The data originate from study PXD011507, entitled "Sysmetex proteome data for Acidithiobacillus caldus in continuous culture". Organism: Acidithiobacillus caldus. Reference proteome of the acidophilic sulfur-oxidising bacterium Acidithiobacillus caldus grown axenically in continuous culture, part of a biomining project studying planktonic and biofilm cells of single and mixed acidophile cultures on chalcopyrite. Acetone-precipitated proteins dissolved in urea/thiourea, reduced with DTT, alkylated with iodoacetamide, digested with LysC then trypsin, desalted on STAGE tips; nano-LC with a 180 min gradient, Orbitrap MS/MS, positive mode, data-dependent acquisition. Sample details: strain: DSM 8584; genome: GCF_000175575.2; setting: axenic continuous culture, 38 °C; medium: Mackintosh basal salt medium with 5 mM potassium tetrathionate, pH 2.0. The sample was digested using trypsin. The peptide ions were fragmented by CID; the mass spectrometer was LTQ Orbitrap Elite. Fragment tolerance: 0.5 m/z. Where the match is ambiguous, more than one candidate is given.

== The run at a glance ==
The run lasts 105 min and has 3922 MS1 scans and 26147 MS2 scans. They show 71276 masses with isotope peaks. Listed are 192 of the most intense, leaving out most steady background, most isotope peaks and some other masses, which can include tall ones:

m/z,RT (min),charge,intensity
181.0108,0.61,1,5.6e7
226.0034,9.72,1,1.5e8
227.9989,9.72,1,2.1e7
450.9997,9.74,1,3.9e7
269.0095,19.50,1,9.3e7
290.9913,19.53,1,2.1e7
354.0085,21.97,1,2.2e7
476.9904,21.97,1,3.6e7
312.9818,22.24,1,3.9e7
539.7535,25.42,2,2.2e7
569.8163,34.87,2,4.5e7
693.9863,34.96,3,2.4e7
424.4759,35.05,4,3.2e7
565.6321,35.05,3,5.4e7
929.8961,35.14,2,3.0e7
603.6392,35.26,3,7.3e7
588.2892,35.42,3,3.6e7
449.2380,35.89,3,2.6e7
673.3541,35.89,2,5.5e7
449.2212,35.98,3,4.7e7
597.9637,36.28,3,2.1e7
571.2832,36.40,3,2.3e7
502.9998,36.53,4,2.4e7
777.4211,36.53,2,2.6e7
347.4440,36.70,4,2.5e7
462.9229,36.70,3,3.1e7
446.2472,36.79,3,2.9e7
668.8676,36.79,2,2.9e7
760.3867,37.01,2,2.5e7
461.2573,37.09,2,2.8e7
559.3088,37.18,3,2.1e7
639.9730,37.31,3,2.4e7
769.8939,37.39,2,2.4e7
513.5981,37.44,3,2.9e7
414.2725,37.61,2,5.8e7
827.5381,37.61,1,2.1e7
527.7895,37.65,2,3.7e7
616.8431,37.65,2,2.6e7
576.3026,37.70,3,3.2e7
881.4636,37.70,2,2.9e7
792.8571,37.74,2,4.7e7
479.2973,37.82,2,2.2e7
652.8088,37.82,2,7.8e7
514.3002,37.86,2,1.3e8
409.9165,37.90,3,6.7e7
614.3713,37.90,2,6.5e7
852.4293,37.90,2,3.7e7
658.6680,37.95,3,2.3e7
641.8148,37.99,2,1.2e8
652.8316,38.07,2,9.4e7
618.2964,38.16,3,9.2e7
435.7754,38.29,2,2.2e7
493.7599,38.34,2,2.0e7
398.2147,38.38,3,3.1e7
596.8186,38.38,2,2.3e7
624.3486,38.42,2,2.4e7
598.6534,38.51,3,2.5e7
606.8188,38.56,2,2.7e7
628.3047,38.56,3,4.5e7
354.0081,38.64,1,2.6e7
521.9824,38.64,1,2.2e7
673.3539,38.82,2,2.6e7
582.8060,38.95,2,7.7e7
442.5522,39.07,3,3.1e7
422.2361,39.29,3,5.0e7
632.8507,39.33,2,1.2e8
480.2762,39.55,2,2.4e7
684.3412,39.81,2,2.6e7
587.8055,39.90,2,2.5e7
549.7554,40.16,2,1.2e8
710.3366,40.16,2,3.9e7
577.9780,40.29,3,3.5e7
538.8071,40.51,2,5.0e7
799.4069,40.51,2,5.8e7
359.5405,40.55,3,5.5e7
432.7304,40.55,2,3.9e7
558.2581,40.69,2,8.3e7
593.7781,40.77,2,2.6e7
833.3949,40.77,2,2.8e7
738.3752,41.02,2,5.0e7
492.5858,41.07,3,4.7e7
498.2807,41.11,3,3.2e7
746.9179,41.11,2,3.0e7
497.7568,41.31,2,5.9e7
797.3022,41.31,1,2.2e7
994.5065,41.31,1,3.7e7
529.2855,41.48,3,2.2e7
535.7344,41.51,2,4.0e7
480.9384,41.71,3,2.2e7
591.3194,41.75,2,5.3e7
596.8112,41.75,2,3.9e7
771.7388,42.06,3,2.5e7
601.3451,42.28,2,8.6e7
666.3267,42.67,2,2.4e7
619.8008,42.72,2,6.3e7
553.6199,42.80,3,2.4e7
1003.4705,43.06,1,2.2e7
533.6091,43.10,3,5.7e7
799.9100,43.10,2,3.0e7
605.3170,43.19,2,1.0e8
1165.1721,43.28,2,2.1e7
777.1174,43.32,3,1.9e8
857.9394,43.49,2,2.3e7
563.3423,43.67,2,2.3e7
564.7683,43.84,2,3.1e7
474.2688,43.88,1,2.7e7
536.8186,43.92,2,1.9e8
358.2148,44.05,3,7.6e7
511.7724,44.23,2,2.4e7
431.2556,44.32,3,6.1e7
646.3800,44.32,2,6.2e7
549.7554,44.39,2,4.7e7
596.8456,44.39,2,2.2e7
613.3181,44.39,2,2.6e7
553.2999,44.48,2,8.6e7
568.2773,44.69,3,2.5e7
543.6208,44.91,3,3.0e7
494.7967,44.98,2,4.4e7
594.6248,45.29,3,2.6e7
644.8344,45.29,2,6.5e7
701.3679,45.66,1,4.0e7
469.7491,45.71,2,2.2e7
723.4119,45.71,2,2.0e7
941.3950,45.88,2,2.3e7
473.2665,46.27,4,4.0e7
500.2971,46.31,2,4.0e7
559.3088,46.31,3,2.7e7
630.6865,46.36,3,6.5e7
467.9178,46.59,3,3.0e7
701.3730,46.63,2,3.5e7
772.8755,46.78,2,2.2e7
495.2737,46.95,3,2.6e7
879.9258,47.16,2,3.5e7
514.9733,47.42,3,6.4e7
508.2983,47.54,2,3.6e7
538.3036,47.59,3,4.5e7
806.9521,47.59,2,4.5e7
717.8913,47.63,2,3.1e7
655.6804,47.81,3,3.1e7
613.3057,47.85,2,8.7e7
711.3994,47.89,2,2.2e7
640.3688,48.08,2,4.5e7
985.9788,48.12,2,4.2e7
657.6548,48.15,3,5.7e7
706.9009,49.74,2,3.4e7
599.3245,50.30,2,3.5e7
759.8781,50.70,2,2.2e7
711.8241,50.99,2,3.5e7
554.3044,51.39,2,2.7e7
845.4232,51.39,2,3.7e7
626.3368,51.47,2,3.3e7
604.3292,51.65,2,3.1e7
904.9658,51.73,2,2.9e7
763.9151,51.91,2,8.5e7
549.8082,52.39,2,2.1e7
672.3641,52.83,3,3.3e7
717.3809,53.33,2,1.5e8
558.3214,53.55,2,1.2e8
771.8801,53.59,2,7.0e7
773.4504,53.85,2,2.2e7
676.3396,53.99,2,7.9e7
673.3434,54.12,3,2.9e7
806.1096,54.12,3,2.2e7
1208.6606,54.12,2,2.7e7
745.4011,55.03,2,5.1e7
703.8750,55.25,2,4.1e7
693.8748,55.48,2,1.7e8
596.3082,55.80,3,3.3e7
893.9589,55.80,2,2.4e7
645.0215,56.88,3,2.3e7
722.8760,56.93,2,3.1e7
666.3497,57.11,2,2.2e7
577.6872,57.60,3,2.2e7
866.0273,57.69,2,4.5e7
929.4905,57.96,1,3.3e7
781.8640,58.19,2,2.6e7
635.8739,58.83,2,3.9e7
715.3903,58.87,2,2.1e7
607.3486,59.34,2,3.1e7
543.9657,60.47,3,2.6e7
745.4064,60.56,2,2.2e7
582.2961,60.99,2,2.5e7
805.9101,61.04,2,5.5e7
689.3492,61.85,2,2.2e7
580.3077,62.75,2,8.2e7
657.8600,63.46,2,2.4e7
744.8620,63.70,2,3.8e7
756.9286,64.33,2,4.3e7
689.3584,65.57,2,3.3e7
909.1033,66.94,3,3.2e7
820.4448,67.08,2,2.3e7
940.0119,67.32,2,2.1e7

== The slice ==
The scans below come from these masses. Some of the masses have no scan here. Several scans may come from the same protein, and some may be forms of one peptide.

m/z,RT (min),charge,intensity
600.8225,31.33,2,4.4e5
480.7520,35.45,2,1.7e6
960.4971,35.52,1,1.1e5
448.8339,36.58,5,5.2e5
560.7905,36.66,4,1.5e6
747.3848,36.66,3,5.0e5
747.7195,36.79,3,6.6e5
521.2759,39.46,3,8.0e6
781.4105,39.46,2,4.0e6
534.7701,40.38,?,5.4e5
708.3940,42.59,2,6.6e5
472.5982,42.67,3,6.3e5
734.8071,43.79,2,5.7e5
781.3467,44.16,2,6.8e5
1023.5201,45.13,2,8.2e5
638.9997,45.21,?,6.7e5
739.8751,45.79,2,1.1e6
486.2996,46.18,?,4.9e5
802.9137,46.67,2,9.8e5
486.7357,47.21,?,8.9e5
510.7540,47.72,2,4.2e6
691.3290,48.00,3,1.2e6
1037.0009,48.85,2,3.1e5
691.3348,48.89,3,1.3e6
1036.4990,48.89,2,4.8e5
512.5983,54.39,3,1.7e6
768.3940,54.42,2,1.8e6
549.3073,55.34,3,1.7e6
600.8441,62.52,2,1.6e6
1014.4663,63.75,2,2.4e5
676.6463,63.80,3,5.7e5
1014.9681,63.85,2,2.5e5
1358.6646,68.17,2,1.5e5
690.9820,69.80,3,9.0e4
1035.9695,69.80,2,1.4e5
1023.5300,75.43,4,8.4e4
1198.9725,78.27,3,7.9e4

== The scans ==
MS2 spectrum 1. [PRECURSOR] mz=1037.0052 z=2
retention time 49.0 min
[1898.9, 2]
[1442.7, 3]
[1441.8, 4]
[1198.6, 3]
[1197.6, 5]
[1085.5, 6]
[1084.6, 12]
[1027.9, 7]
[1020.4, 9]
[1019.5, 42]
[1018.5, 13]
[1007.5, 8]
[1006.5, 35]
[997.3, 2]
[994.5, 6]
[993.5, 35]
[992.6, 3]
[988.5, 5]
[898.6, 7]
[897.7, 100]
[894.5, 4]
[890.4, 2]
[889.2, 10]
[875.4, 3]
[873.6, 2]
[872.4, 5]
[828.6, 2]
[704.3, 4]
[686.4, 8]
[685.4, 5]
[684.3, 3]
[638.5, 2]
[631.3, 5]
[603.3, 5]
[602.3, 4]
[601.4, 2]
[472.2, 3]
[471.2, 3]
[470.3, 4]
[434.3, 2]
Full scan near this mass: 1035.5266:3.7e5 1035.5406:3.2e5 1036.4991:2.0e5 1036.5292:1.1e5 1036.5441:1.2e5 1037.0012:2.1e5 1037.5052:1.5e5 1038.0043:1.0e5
Peptide matches: {"YDYYNRLPNLEAAGQER via the M+1 peak": "highly likely"}
Fragment ions: 631.3 is y6, 875.4 is b6, 897.7 is y15²⁺, 988.5 is b7, 1084.6 is y10, 1085.5 is b8, 1197.6 is y11, 1198.6 is y11 iso1, 1441.8 is b11, 1442.7 is b11 iso1

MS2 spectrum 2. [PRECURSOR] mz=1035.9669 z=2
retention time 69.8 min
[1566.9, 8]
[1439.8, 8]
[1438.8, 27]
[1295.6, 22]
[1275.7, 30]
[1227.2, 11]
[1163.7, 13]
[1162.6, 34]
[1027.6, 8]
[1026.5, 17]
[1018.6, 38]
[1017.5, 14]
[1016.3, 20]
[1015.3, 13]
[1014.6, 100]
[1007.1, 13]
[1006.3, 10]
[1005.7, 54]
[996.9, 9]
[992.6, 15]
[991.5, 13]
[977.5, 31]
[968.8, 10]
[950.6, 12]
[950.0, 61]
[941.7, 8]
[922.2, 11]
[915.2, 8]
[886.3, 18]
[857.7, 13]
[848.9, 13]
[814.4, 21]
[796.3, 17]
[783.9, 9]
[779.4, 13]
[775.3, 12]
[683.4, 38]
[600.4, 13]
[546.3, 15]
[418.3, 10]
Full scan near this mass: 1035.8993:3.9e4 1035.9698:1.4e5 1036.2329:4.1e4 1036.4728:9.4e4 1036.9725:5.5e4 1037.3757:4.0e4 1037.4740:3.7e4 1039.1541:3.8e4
Peptide matches: {"(+43.01)-EGAGFQYLQGYMHQWGR": "highly likely"}
Fragment ions: 418.3 is y3, 546.3 is y4, 683.4 is y5, 779.4 is b7-NH3, 783.9 is y12²⁺, 796.3 is b7, 814.4 is y6, 857.7 is y13²⁺, 886.3 is y14²⁺, 950.0 is y16²⁺, 977.5 is y7, 1162.6 is y9, 1163.7 is y9 iso1, 1275.7 is y10, 1438.8 is y11, 1439.8 is y11 iso1, 1566.9 is y12

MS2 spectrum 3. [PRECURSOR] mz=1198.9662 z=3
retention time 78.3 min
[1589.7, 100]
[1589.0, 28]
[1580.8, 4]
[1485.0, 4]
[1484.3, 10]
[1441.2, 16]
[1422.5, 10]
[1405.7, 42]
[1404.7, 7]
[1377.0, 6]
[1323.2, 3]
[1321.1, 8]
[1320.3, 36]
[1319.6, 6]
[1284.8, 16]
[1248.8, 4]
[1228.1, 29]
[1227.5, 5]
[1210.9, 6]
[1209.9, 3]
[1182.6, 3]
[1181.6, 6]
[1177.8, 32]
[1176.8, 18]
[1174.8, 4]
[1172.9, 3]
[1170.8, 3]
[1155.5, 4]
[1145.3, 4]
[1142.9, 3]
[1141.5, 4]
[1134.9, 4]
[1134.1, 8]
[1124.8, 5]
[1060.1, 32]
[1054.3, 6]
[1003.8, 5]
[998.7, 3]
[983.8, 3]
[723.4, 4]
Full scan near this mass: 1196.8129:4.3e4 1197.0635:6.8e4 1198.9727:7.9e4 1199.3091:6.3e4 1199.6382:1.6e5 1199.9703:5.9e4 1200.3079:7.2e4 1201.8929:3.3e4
Peptide matches: {"FSALPLSAGIAITSPYSIRDTWAPGALGSSSPYLK": "about even"}
Fragment ions: 1003.8 is y19²⁺, 1141.5 is b12, 1174.8 is b22²⁺, 1176.8 is y12, 1319.6 is y25²⁺, 1404.7 is y27²⁺, 1589.0 is y31²⁺, 1589.7 is b16

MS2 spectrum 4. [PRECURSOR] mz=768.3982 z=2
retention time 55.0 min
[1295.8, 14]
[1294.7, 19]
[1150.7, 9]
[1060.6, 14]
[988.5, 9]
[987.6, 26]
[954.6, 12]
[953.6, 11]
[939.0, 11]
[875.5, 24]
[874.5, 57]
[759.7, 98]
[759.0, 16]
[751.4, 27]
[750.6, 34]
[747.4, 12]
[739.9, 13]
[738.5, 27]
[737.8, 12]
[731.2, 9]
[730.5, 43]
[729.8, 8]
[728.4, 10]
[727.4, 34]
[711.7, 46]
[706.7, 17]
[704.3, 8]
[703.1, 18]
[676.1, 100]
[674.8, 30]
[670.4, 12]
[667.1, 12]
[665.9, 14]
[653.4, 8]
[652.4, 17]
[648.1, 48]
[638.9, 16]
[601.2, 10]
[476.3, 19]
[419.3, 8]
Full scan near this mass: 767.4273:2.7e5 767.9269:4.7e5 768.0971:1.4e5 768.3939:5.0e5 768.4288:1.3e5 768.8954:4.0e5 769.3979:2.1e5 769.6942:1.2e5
Peptide matches: {"LQGSYIFGGHGPFR": "almost certain"}
Fragment ions: 419.3 is y3, 476.3 is y4, 638.9 is y12-H2O²⁺, 648.1 is y12²⁺, 652.4 is y6-H2O, 653.4 is y6-H2O iso1, 670.4 is y6, 711.7 is y13²⁺, 727.4 is y7, 728.4 is y7 iso1, 759.7 is precursor-H2O²⁺, 874.5 is y8, 875.5 is y8 iso1, 987.6 is y9, 988.5 is y9 iso1, 1060.6 is b10, 1150.7 is y10, 1294.7 is y12, 1295.8 is y12 iso1

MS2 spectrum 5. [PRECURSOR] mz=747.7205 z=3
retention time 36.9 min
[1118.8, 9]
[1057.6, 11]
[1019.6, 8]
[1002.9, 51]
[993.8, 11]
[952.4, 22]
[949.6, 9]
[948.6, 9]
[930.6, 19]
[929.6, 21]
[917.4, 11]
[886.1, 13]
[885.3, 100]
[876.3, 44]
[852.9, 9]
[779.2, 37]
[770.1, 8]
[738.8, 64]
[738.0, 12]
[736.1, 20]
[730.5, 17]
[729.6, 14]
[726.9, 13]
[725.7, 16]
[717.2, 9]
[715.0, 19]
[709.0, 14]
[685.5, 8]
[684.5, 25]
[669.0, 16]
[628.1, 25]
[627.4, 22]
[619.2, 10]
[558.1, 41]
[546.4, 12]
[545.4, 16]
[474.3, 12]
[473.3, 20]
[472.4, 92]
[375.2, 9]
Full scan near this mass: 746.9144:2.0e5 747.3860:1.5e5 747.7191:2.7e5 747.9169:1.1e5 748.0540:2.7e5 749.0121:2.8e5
Peptide matches: {"VHTAQAHYLAQAHQPDPSIR via the M+1 peak": "more likely than not", "VHTAQAHYLAQ(+0.98)AHQPDPSIR": "less likely"}
Fragment ions for the leading candidate: 375.2 is y3, 472.4 is y4, 473.3 is y4 iso1, 684.5 is y6, 685.5 is y6 iso1, 715.0 is b13²⁺, 770.1 is b14-H2O²⁺, 779.2 is b14²⁺, 852.9 is y15²⁺, 885.3 is b16²⁺, 952.4 is y17²⁺, 1002.9 is y18²⁺

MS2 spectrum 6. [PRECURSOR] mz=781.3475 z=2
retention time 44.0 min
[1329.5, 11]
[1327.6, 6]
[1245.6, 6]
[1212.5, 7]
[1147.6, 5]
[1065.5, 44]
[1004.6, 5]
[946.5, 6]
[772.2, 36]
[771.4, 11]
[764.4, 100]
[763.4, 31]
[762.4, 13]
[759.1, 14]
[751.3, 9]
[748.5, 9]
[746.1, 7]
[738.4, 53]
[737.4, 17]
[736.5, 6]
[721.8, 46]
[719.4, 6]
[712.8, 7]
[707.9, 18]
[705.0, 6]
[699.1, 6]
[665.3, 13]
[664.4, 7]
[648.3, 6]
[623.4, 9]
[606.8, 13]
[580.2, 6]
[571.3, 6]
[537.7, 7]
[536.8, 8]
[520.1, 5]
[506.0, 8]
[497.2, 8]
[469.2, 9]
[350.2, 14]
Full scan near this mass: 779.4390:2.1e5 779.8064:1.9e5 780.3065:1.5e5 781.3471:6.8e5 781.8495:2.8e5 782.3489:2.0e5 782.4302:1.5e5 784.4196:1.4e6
Peptide matches: {"AYDFPENHPEELT": "almost certain"}
Fragment ions: 350.2 is b3, 469.2 is a4, 497.2 is b4, 571.3 is y5-NH3, 606.8 is y10²⁺, 664.4 is y11²⁺, 665.3 is b11²⁺, 721.8 is b12²⁺, 746.1 is y12²⁺, 772.2 is precursor-H2O²⁺, 946.5 is a8, 1065.5 is y9, 1212.5 is y10, 1327.6 is y11, 1329.5 is b11

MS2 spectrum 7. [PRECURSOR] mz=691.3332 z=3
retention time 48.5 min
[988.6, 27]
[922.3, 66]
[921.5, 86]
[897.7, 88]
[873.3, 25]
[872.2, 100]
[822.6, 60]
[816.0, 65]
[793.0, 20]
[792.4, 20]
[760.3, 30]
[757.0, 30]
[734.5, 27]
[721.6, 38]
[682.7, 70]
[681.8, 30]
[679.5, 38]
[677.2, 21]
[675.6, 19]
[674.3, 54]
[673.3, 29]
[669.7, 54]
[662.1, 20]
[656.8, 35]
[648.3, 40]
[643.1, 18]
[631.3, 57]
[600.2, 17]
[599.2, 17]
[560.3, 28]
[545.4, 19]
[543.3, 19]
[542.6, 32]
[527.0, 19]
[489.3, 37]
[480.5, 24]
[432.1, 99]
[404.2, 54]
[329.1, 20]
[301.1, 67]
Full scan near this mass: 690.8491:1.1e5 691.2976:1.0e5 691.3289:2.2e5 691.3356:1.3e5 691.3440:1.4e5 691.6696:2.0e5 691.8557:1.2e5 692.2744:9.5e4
Peptide matches: {"YDYYNRLPNLEAAGQER": "almost certain"}
Fragment ions: 432.1 is y3, 489.3 is y4, 542.6 is y10²⁺, 560.3 is y5, 600.2 is b9²⁺, 631.3 is y6, 656.8 is b10²⁺, 677.2 is y12²⁺, 721.6 is b11²⁺, 734.5 is y13²⁺, 757.0 is b12²⁺, 760.3 is y7, 792.4 is b13²⁺, 816.0 is y14²⁺, 897.7 is y15²⁺, 988.6 is b7

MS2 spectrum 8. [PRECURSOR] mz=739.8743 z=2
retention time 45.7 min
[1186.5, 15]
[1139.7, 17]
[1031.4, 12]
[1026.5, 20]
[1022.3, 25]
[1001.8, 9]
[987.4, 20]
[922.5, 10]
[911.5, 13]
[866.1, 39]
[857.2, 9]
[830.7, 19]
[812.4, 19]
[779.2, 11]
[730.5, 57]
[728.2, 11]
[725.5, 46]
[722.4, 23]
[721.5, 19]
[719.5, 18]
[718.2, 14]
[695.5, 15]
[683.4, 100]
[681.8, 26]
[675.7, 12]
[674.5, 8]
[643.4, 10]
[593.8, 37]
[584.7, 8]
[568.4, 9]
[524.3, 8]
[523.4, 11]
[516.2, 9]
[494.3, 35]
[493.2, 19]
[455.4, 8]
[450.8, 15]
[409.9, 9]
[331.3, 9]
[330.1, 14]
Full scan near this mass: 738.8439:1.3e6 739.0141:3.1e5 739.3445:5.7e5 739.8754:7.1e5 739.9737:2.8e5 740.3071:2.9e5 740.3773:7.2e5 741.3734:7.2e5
Peptide matches: {"IPELDVEYQSASK": "highly likely"}
Fragment ions: 568.4 is b5, 683.4 is y6, 730.5 is precursor-H2O²⁺, 812.4 is y7, 911.5 is y8, 1026.5 is y9, 1139.7 is y10

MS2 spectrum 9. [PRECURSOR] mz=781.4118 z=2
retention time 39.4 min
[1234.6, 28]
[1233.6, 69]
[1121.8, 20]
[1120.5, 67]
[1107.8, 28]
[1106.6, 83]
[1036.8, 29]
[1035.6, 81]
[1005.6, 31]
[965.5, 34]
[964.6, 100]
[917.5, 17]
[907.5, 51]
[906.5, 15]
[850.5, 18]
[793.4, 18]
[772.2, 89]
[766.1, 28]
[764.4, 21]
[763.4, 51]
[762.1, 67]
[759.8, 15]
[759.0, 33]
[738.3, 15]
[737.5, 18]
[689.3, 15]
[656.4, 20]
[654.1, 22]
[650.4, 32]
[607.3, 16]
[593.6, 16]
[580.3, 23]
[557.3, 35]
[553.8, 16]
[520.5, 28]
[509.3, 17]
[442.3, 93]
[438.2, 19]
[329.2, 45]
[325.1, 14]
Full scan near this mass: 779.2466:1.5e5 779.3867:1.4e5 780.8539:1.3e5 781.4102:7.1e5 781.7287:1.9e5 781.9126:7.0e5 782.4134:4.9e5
Peptide matches: {"SPASIAAGGGHVDLPGR": "almost certain"}
Fragment ions: 325.1 is b4-H2O, 329.2 is y3, 438.2 is b5-H2O, 442.3 is y4, 509.3 is b6-H2O, 553.8 is y12²⁺, 557.3 is y5, 580.3 is b7-H2O, 654.1 is y14²⁺, 656.4 is y6, 689.3 is y15²⁺, 772.2 is precursor-H2O²⁺, 793.4 is y7, 850.5 is y8, 906.5 is b11, 907.5 is y9, 964.6 is y10, 965.5 is y10 iso1, 1005.6 is b12, 1035.6 is y11, 1036.8 is y11 iso1, 1106.6 is y12, 1107.8 is y12 iso1, 1120.5 is b13, 1233.6 is b14, 1234.6 is b14 iso1

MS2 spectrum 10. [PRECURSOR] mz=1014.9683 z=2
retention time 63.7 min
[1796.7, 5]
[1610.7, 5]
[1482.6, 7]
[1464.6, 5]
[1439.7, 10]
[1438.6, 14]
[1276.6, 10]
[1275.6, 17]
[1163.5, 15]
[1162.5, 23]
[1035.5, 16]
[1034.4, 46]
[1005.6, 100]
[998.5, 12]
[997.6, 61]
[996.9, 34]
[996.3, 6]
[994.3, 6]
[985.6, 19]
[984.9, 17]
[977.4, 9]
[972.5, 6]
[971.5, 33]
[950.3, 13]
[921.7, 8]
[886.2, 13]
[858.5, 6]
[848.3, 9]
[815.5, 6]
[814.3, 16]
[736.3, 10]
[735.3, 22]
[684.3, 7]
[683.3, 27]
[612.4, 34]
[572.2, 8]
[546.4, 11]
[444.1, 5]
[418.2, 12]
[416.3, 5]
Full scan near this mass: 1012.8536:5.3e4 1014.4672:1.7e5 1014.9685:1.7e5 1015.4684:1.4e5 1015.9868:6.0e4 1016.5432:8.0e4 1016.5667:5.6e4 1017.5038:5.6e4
Peptide matches: {"EGAGFQYLQGYMHQWGR via the M+1 peak": "almost certain"}
Fragment ions: 418.2 is y3, 444.1 is b5-H2O, 546.4 is y4, 572.2 is b6-H2O, 683.3 is y5, 684.3 is y5 iso1, 735.3 is b7-H2O, 814.3 is y6, 815.5 is y6 iso1, 848.3 is b8-H2O, 886.2 is y14²⁺, 921.7 is y15²⁺, 950.3 is y16²⁺, 977.4 is y7, 994.3 is b9, 1005.6 is precursor-H2O²⁺, 1034.4 is y8, 1035.5 is y8 iso1, 1162.5 is y9, 1163.5 is y9 iso1, 1275.6 is y10, 1276.6 is y10 iso1, 1438.6 is y11, 1439.7 is y11 iso1, 1464.6 is b13-H2O, 1482.6 is b13, 1610.7 is b14, 1796.7 is b15

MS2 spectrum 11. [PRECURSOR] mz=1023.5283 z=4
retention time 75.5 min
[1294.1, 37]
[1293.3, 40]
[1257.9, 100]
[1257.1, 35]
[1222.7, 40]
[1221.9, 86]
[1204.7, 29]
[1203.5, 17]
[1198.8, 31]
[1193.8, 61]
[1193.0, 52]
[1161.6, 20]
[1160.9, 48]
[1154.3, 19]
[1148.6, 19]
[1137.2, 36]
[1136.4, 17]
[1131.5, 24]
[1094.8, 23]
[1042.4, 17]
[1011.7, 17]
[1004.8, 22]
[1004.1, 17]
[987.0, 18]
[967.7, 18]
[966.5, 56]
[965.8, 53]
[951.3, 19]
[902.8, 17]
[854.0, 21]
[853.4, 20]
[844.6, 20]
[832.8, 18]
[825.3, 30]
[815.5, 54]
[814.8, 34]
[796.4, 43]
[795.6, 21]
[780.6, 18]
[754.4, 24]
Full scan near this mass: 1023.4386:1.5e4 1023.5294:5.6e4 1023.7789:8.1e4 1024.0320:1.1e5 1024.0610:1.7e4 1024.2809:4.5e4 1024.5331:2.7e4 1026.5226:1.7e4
Peptide matches: {"AALELLAQRPSYTYAGPDGSVGAQTNTNILPNLFFSHR via the M+1 peak": "less likely", "AALELLAQRPSYTYAGPDGSVGAQTNTNILPN(+0.98)LFFSHR": "less likely", "AALELLAQR(+0.98)PSYTYAGPDGSVGAQTNTNILPNLFFSHR": "less likely", "AALELLAQ(+0.98)RPSYTYAGPDGSVGAQTNTNILPNLFFSHR": "less likely"}
Fragment ions for the leading candidate: 814.8 is y23³⁺, 825.3 is b15²⁺, 853.4 is b16²⁺, 966.5 is b9, 967.7 is b9 iso1, 1042.4 is y29³⁺, 1137.2 is y31³⁺, 1160.9 is y32³⁺, 1193.0 is y22²⁺, 1221.9 is y23²⁺, 1257.1 is y24²⁺

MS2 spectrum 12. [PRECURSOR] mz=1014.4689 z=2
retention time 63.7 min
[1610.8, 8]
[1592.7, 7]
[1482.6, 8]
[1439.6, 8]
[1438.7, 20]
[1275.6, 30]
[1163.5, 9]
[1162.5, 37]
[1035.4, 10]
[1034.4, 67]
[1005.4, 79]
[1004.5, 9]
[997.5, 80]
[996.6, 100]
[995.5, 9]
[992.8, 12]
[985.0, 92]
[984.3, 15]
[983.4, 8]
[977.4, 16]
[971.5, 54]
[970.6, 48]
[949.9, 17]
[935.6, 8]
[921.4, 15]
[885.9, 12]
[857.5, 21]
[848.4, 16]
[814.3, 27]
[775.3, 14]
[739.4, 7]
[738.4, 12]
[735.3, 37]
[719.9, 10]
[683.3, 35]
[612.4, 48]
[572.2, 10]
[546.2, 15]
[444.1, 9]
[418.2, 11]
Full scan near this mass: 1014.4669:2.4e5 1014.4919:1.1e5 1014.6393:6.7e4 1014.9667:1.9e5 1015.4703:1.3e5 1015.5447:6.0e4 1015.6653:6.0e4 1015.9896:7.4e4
Relative to scan 2, this peptide measures about 43.00 Da lighter. Shared peaks include that scan's y6, y7, y9, y10, y11, y13²⁺, y14²⁺ and y16²⁺.
Peptide matches: {"EGAGFQYLQGYMHQWGR": "almost certain"}
Fragment ions: 418.2 is y3, 444.1 is b5-H2O, 546.2 is y4, 572.2 is b6-H2O, 683.3 is y5, 719.9 is y11²⁺, 735.3 is b7-H2O, 814.3 is y6, 848.4 is b8-H2O, 857.5 is y13²⁺, 885.9 is y14²⁺, 921.4 is y15²⁺, 949.9 is y16²⁺, 977.4 is y7, 1005.4 is precursor-H2O²⁺, 1034.4 is y8, 1035.4 is y8 iso1, 1162.5 is y9, 1163.5 is y9 iso1, 1275.6 is y10, 1438.7 is y11, 1439.6 is y11 iso1, 1482.6 is b13, 1592.7 is b14-H2O, 1610.8 is b14

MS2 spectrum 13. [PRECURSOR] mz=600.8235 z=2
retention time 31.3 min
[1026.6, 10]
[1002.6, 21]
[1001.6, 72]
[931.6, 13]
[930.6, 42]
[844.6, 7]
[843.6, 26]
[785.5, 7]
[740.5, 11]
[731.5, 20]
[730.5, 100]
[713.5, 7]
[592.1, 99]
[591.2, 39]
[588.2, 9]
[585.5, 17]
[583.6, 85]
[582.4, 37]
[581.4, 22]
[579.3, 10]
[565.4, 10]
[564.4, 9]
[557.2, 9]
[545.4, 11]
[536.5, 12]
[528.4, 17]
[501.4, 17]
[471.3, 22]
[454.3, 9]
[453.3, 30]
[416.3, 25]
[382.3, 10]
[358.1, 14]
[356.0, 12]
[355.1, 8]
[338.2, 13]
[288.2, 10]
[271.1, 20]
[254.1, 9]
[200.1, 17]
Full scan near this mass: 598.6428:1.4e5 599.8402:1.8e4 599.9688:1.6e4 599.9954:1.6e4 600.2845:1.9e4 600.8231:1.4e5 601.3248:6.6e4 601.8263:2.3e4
Peptide matches: {"AQASIQGEQLR": "almost certain"}
Fragment ions: 200.1 is b2, 254.1 is b3-NH3, 271.1 is b3, 288.2 is y2, 416.3 is y3, 453.3 is b5-H2O, 471.3 is b5, 501.4 is y9²⁺, 528.4 is y4-NH3, 545.4 is y4, 565.4 is y10²⁺, 581.4 is b6-H2O, 592.1 is precursor-H2O²⁺, 713.5 is y6-NH3, 730.5 is y6, 731.5 is y6 iso1, 785.5 is b8, 843.6 is y7, 844.6 is y7 iso1, 930.6 is y8, 931.6 is y8 iso1, 1001.6 is y9, 1002.6 is y9 iso1, 1026.6 is b10

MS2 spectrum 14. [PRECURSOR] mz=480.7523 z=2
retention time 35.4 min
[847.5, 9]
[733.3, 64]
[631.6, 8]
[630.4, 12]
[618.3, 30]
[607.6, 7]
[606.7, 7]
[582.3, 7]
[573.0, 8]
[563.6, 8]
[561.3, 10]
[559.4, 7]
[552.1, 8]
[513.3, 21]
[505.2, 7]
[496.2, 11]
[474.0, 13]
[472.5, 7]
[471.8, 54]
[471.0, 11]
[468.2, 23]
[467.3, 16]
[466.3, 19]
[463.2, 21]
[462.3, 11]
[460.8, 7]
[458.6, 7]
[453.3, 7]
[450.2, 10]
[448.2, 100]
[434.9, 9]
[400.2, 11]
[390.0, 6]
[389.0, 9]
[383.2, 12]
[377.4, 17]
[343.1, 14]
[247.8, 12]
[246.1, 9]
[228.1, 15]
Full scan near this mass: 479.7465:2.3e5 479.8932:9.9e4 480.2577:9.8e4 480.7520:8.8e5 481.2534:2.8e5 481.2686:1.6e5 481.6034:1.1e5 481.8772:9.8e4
Peptide matches: {"LNDGIAMAR": "almost certain"}
Fragment ions: 228.1 is b2, 246.1 is y2, 343.1 is b3, 383.2 is b4-NH3, 400.2 is b4, 448.2 is y4, 471.8 is precursor-H2O²⁺, 496.2 is b5-NH3, 513.3 is b5, 561.3 is y5, 618.3 is y6, 733.3 is y7, 847.5 is y8

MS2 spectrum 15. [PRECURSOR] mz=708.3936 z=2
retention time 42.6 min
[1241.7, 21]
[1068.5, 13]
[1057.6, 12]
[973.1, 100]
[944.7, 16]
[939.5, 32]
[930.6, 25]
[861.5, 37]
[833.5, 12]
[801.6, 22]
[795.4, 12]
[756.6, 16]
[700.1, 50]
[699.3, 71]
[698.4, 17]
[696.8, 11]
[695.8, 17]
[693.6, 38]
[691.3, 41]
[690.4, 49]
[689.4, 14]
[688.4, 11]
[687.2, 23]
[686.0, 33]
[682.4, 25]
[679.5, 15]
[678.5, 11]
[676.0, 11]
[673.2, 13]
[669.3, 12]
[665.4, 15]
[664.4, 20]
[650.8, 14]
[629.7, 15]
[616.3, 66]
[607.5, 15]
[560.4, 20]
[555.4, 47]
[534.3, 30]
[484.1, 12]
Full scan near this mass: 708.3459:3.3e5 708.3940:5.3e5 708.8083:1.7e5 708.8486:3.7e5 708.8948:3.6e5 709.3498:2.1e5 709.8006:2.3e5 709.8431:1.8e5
Peptide matches: {"SGGQREFVPVLAR": "almost certain"}
Fragment ions: 555.4 is y5, 699.3 is precursor-H2O²⁺, 801.6 is y7, 833.5 is a8, 861.5 is b8, 930.6 is y8, 1057.6 is b10, 1241.7 is b12

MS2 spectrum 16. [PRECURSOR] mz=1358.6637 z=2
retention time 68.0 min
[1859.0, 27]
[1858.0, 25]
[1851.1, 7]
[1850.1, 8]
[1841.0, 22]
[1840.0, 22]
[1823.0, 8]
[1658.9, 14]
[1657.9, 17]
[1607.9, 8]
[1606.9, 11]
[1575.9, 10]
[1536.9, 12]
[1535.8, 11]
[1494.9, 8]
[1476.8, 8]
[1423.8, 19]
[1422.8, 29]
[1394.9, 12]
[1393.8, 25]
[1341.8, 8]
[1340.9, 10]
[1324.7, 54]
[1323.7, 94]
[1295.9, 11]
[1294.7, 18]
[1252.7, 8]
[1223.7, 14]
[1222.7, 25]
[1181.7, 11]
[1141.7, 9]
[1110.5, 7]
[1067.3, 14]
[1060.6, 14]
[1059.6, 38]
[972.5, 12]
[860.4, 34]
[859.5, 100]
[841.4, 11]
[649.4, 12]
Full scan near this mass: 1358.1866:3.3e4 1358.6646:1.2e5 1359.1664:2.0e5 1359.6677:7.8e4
Peptide matches: {"IVQQDPGENEALVTYSIPLSFGDHS": "almost certain"}
Fragment ions: 649.4 is y6, 841.4 is y8-H2O, 859.5 is y8, 860.4 is y8 iso1, 972.5 is y9, 1059.6 is y10, 1060.6 is y10 iso1, 1067.3 is y20²⁺, 1110.5 is b10, 1181.7 is b11, 1222.7 is y11, 1223.7 is y11 iso1, 1252.7 is y23²⁺, 1294.7 is b12, 1295.9 is b12 iso1, 1323.7 is y12, 1324.7 is y12 iso1, 1393.8 is b13, 1394.9 is b13 iso1, 1422.8 is y13, 1423.8 is y13 iso1, 1476.8 is b14-H2O, 1494.9 is b14, 1535.8 is y14, 1536.9 is y14 iso1, 1606.9 is y15, 1607.9 is y15 iso1, 1657.9 is b15, 1658.9 is b15 iso1, 1840.0 is b17-H2O, 1841.0 is b17-H2O iso1, 1850.1 is y17, 1851.1 is y17 iso1, 1858.0 is b17, 1859.0 is b17 iso1

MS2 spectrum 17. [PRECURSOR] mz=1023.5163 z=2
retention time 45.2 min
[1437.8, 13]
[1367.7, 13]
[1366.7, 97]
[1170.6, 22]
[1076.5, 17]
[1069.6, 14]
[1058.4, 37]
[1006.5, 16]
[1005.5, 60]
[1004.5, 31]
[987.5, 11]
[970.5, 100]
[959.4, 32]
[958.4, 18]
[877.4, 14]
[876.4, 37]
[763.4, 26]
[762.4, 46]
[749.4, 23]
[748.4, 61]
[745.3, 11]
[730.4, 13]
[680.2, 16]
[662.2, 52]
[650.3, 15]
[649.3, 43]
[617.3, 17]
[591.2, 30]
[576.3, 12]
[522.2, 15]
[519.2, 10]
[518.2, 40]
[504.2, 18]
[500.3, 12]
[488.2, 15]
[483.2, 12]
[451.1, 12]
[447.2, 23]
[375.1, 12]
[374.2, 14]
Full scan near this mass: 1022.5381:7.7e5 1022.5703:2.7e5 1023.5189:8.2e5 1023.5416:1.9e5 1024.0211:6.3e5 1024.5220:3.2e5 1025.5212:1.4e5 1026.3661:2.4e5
Peptide matches: no peptide assigned

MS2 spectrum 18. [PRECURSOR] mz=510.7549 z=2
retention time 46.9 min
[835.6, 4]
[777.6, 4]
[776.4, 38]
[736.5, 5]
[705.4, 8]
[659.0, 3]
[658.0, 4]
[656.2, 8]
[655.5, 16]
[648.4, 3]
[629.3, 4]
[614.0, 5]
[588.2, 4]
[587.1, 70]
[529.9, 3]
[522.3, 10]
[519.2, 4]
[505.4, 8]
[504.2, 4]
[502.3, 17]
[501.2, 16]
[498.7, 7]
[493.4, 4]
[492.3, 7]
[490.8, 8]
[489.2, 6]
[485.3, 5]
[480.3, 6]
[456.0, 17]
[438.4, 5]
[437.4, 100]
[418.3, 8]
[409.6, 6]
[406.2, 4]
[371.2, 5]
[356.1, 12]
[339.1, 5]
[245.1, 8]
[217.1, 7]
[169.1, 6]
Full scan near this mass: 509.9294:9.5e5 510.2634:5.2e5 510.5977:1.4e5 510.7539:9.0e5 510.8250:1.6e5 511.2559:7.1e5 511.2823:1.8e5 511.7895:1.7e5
Peptide matches: {"LMAGYYFR": "more likely than not", "IMAGYYFR": "less likely"}
Fragment ions for the leading candidate: 217.1 is a2, 245.1 is b2, 485.3 is y3, 648.4 is y4, 705.4 is y5, 776.4 is y6, 777.6 is y6 iso1

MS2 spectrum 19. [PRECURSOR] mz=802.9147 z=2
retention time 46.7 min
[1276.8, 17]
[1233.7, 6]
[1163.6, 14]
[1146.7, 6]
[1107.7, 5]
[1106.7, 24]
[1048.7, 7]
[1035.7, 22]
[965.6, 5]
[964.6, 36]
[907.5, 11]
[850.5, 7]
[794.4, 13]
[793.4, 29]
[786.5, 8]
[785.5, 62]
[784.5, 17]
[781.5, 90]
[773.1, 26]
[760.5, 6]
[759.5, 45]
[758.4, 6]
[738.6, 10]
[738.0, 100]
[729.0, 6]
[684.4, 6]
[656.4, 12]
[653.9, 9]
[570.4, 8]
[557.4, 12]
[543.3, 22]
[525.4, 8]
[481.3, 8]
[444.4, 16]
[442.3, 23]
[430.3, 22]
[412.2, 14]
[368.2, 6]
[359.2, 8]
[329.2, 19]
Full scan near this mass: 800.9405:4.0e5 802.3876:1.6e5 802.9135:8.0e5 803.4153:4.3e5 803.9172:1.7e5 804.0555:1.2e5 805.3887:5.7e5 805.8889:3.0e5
Relative to scan 9, this peptide measures about 43.01 Da heavier. Recurring here: scan 9's y6, y7, y8, y9, y10, y11, y12 and y14²⁺. Shifted by that mass: that scan's b12 to 1048.7, b13 to 1163.6, b14 to 1276.8.
Peptide matches: {"(+43.01)-SPASIAAGGGHVDLPGR": "highly likely"}
Fragment ions: 329.2 is y3, 368.2 is b4-H2O, 442.3 is y4, 481.3 is b5-H2O, 557.4 is y5, 570.4 is b6, 653.9 is y14²⁺, 656.4 is y6, 729.0 is y16-H2O²⁺, 738.0 is y16²⁺, 784.5 is a10, 793.4 is y7, 850.5 is y8, 907.5 is y9, 964.6 is y10, 965.6 is y10 iso1, 1035.7 is y11, 1048.7 is b12, 1106.7 is y12, 1107.7 is y12 iso1, 1163.6 is b13, 1276.8 is b14

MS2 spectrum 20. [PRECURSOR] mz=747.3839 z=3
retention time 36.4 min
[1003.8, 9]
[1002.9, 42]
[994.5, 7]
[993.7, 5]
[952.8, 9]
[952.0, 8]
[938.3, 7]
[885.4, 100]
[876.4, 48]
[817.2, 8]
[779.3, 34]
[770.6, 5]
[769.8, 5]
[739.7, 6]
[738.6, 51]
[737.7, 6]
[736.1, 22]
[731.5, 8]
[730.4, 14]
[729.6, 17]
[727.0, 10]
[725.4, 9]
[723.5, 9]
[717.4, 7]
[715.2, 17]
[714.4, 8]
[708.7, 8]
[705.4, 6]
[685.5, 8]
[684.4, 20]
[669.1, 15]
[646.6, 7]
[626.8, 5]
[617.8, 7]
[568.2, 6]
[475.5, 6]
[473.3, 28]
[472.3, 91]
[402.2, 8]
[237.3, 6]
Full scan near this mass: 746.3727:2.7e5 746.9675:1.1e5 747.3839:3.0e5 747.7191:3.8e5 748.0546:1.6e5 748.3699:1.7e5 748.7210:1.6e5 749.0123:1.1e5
Peptide matches: {"VHTAQAHYLAQAHQPDPSIR": "highly likely"}
Fragment ions: 237.3 is b2, 472.3 is y4, 473.3 is y4 iso1, 475.5 is y8²⁺, 646.6 is b12²⁺, 669.1 is y18³⁺, 684.4 is y6, 685.5 is y6 iso1, 715.2 is b13²⁺, 717.4 is a7, 779.3 is b14²⁺, 817.2 is y14²⁺, 885.4 is b16²⁺, 952.0 is y17²⁺, 1002.9 is y18²⁺

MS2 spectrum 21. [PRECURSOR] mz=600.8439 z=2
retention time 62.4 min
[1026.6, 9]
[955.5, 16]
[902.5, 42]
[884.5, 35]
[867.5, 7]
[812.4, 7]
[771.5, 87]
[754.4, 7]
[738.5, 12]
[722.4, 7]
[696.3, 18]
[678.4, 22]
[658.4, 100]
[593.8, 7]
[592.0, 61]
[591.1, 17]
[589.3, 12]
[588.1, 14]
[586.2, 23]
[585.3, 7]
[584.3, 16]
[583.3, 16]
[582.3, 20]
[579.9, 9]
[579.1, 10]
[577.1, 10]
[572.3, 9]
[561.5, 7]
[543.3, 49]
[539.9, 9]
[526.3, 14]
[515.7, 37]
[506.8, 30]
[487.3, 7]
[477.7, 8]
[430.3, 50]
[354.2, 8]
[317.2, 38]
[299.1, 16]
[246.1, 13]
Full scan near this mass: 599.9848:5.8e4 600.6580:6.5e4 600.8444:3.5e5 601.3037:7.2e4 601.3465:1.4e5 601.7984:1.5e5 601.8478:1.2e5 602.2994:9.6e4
Peptide matches: {"LGQMLDLLAAR": "almost certain"}
Fragment ions: 246.1 is y2, 299.1 is b3, 317.2 is y3, 430.3 is y4, 515.7 is y9²⁺, 526.3 is b5-NH3 or y5-NH3, 543.3 is y5 or b5, 592.0 is precursor-H2O²⁺, 658.4 is y6, 771.5 is y7, 867.5 is b8-NH3, 884.5 is b8, 902.5 is y8, 955.5 is b9, 1026.6 is b10

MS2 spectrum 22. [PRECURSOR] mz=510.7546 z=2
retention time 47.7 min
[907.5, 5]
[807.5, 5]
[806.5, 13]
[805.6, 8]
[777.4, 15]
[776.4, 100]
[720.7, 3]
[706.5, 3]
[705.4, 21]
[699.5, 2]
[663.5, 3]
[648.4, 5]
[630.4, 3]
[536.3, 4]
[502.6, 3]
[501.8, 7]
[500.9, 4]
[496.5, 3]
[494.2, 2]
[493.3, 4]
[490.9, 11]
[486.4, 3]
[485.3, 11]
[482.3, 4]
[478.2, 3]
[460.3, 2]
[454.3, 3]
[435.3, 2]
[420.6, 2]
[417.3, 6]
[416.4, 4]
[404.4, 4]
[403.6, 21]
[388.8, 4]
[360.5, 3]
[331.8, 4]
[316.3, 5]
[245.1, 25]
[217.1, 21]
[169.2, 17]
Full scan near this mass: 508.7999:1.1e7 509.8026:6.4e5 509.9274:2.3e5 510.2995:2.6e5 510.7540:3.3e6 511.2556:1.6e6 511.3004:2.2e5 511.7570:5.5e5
Peptide matches: {"LMAGYYFR": "highly likely", "IMAGYYFR": "less likely"}
Fragment ions for the leading candidate: 217.1 is a2, 245.1 is b2, 316.3 is b3, 388.8 is y6²⁺, 454.3 is y7²⁺, 485.3 is y3, 486.4 is y3 iso1, 501.8 is precursor-H2O²⁺, 536.3 is b5, 630.4 is y4-H2O, 648.4 is y4, 705.4 is y5, 706.5 is y5 iso1, 776.4 is y6, 777.4 is y6 iso1, 907.5 is y7

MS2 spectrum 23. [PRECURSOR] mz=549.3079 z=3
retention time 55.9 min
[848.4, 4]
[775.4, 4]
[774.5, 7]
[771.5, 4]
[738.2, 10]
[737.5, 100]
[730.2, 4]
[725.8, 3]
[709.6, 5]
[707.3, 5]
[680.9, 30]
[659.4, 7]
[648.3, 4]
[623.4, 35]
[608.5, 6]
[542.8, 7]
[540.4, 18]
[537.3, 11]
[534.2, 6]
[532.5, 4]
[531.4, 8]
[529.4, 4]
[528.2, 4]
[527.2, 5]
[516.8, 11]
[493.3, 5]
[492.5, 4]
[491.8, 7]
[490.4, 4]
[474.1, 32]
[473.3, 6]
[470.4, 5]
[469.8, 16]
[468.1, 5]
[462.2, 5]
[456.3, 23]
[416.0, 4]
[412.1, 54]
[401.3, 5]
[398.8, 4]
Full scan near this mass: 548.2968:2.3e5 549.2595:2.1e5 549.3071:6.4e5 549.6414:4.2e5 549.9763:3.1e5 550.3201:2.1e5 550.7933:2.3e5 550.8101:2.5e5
Peptide matches: none found

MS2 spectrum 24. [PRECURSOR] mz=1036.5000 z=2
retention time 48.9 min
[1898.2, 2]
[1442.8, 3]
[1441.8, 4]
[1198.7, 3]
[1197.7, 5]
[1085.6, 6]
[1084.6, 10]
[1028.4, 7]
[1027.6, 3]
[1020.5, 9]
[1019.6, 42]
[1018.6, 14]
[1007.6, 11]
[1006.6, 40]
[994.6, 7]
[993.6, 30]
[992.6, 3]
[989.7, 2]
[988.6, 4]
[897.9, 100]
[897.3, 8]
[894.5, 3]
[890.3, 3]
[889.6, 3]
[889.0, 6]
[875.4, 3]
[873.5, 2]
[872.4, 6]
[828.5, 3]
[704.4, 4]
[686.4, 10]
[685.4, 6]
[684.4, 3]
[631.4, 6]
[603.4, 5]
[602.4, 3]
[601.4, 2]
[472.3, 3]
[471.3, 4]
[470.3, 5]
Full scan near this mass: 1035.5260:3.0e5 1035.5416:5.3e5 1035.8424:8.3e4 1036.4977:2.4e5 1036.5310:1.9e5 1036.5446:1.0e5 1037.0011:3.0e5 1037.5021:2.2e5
Same neutral mass as scan 7, at another charge and at about the same time. Recurring here: that scan's b7, y6 and y15²⁺.
Peptide matches: {"YDYYNRLPNLEAAGQER": "highly likely"}
Fragment ions: 631.4 is y6, 875.4 is b6, 897.9 is y15²⁺, 988.6 is b7, 989.7 is b7 iso1, 1027.6 is precursor-H2O²⁺, 1084.6 is y10, 1197.7 is y11, 1198.7 is y11 iso1, 1441.8 is b11, 1442.8 is b11 iso1

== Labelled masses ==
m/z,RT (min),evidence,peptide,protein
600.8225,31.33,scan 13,AQASIQGEQLR,Nucleotide-binding protein BAE27_10585 (A0A1E7YLL1)
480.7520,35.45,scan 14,LNDGIAMAR,YtxH domain-containing protein (A0A1E7YS30)
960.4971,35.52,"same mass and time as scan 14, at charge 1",LNDGIAMAR,YtxH domain-containing protein (A0A1E7YS30)
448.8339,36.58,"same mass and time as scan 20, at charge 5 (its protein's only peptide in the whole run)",VHTAQAHYLAQAHQPDPSIR,Periplasmic heavy metal sensor (A0A1E7YIX3) (rests on one peptide)
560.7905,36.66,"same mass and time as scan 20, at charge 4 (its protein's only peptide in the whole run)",VHTAQAHYLAQAHQPDPSIR,Periplasmic heavy metal sensor (A0A1E7YIX3) (rests on one peptide)
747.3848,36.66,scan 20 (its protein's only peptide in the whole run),VHTAQAHYLAQAHQPDPSIR,Periplasmic heavy metal sensor (A0A1E7YIX3) (rests on one peptide)
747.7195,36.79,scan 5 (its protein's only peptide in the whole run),VHTAQAHYLAQAHQPDPSIR via the M+1 peak (uncertain),Periplasmic heavy metal sensor (A0A1E7YIX3) (rests on one peptide)
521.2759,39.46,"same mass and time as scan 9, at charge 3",SPASIAAGGGHVDLPGR,Transporter (A0A1E7YNU2)
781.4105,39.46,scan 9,SPASIAAGGGHVDLPGR,Transporter (A0A1E7YNU2)
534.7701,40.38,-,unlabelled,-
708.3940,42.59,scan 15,SGGQREFVPVLAR,kdsA
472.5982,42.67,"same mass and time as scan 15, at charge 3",SGGQREFVPVLAR,kdsA
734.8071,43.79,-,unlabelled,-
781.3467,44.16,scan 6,AYDFPENHPEELT,kdsA
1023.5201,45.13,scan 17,unlabelled,-
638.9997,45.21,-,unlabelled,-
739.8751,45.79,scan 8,IPELDVEYQSASK,Deacylase (A0A1E7YIH1)
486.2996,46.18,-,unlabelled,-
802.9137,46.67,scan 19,(+43.01)-SPASIAAGGGHVDLPGR,Transporter (A0A1E7YNU2)
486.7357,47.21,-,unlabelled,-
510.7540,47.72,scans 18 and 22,LMAGYYFR,Porin (A0A1E7YPG6)
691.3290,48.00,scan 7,YDYYNRLPNLEAAGQER,Porin (A0A1E7YPG6)
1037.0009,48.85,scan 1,YDYYNRLPNLEAAGQER via the M+1 peak,Porin (A0A1E7YPG6)
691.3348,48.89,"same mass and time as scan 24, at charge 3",YDYYNRLPNLEAAGQER,Porin (A0A1E7YPG6)
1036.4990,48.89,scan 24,YDYYNRLPNLEAAGQER,Porin (A0A1E7YPG6)
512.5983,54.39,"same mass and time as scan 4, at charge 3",LQGSYIFGGHGPFR,Porin (A0A1E7YPG6)
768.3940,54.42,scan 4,LQGSYIFGGHGPFR,Porin (A0A1E7YPG6)
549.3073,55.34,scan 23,unlabelled,-
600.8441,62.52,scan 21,LGQMLDLLAAR,Nucleotide-binding protein BAE27_10585 (A0A1E7YLL1)
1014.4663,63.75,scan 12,EGAGFQYLQGYMHQWGR,Porin (A0A1E7YPG6)
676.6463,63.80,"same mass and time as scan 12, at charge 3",EGAGFQYLQGYMHQWGR,Porin (A0A1E7YPG6)
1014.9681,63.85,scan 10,EGAGFQYLQGYMHQWGR via the M+1 peak,Porin (A0A1E7YPG6)
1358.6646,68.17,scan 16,IVQQDPGENEALVTYSIPLSFGDHS,Deacylase (A0A1E7YIH1)
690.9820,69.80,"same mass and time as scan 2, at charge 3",(+43.01)-EGAGFQYLQGYMHQWGR,Porin (A0A1E7YPG6)
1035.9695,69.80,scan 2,(+43.01)-EGAGFQYLQGYMHQWGR,Porin (A0A1E7YPG6)
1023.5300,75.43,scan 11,AALELLAQRPSYTYAGPDGSVGAQTNTNILPNLFFSHR via the M+1 peak (only a guess),"Transporter (A0A1E7YNU2), if the peptide is right"
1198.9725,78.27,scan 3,FSALPLSAGIAITSPYSIRDTWAPGALGSSSPYLK (uncertain),"Transporter (A0A1E7YNU2), if the peptide is right"

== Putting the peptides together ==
- Scans 1, 2, 4, 7, 10, 12, 18, 22 and 24: 4 peptides of Porin (BAE27_04575, A0A1E7YPG6). These scans cover residues 261-274, 300-316, 379-395 and 414-421 of its 453 residues.
- Scans 6 and 15: 2 peptides of 2-dehydro-3-deoxyphosphooctonate aldolase (kdsA, A0A1E7YN22). These scans cover residues 207-219 and 269-281 of its 281 residues.
- Scans 8 and 16: 2 peptides of Deacylase (BAE27_15825, A0A1E7YIH1). These scans cover residues 60-72 and 160-184 of its 184 residues.
- Scans 13 and 21: 2 peptides of Nucleotide-binding protein BAE27_10585 (BAE27_10585, A0A1E7YLL1). These scans cover residues 56-66 and 119-129 of its 161 residues.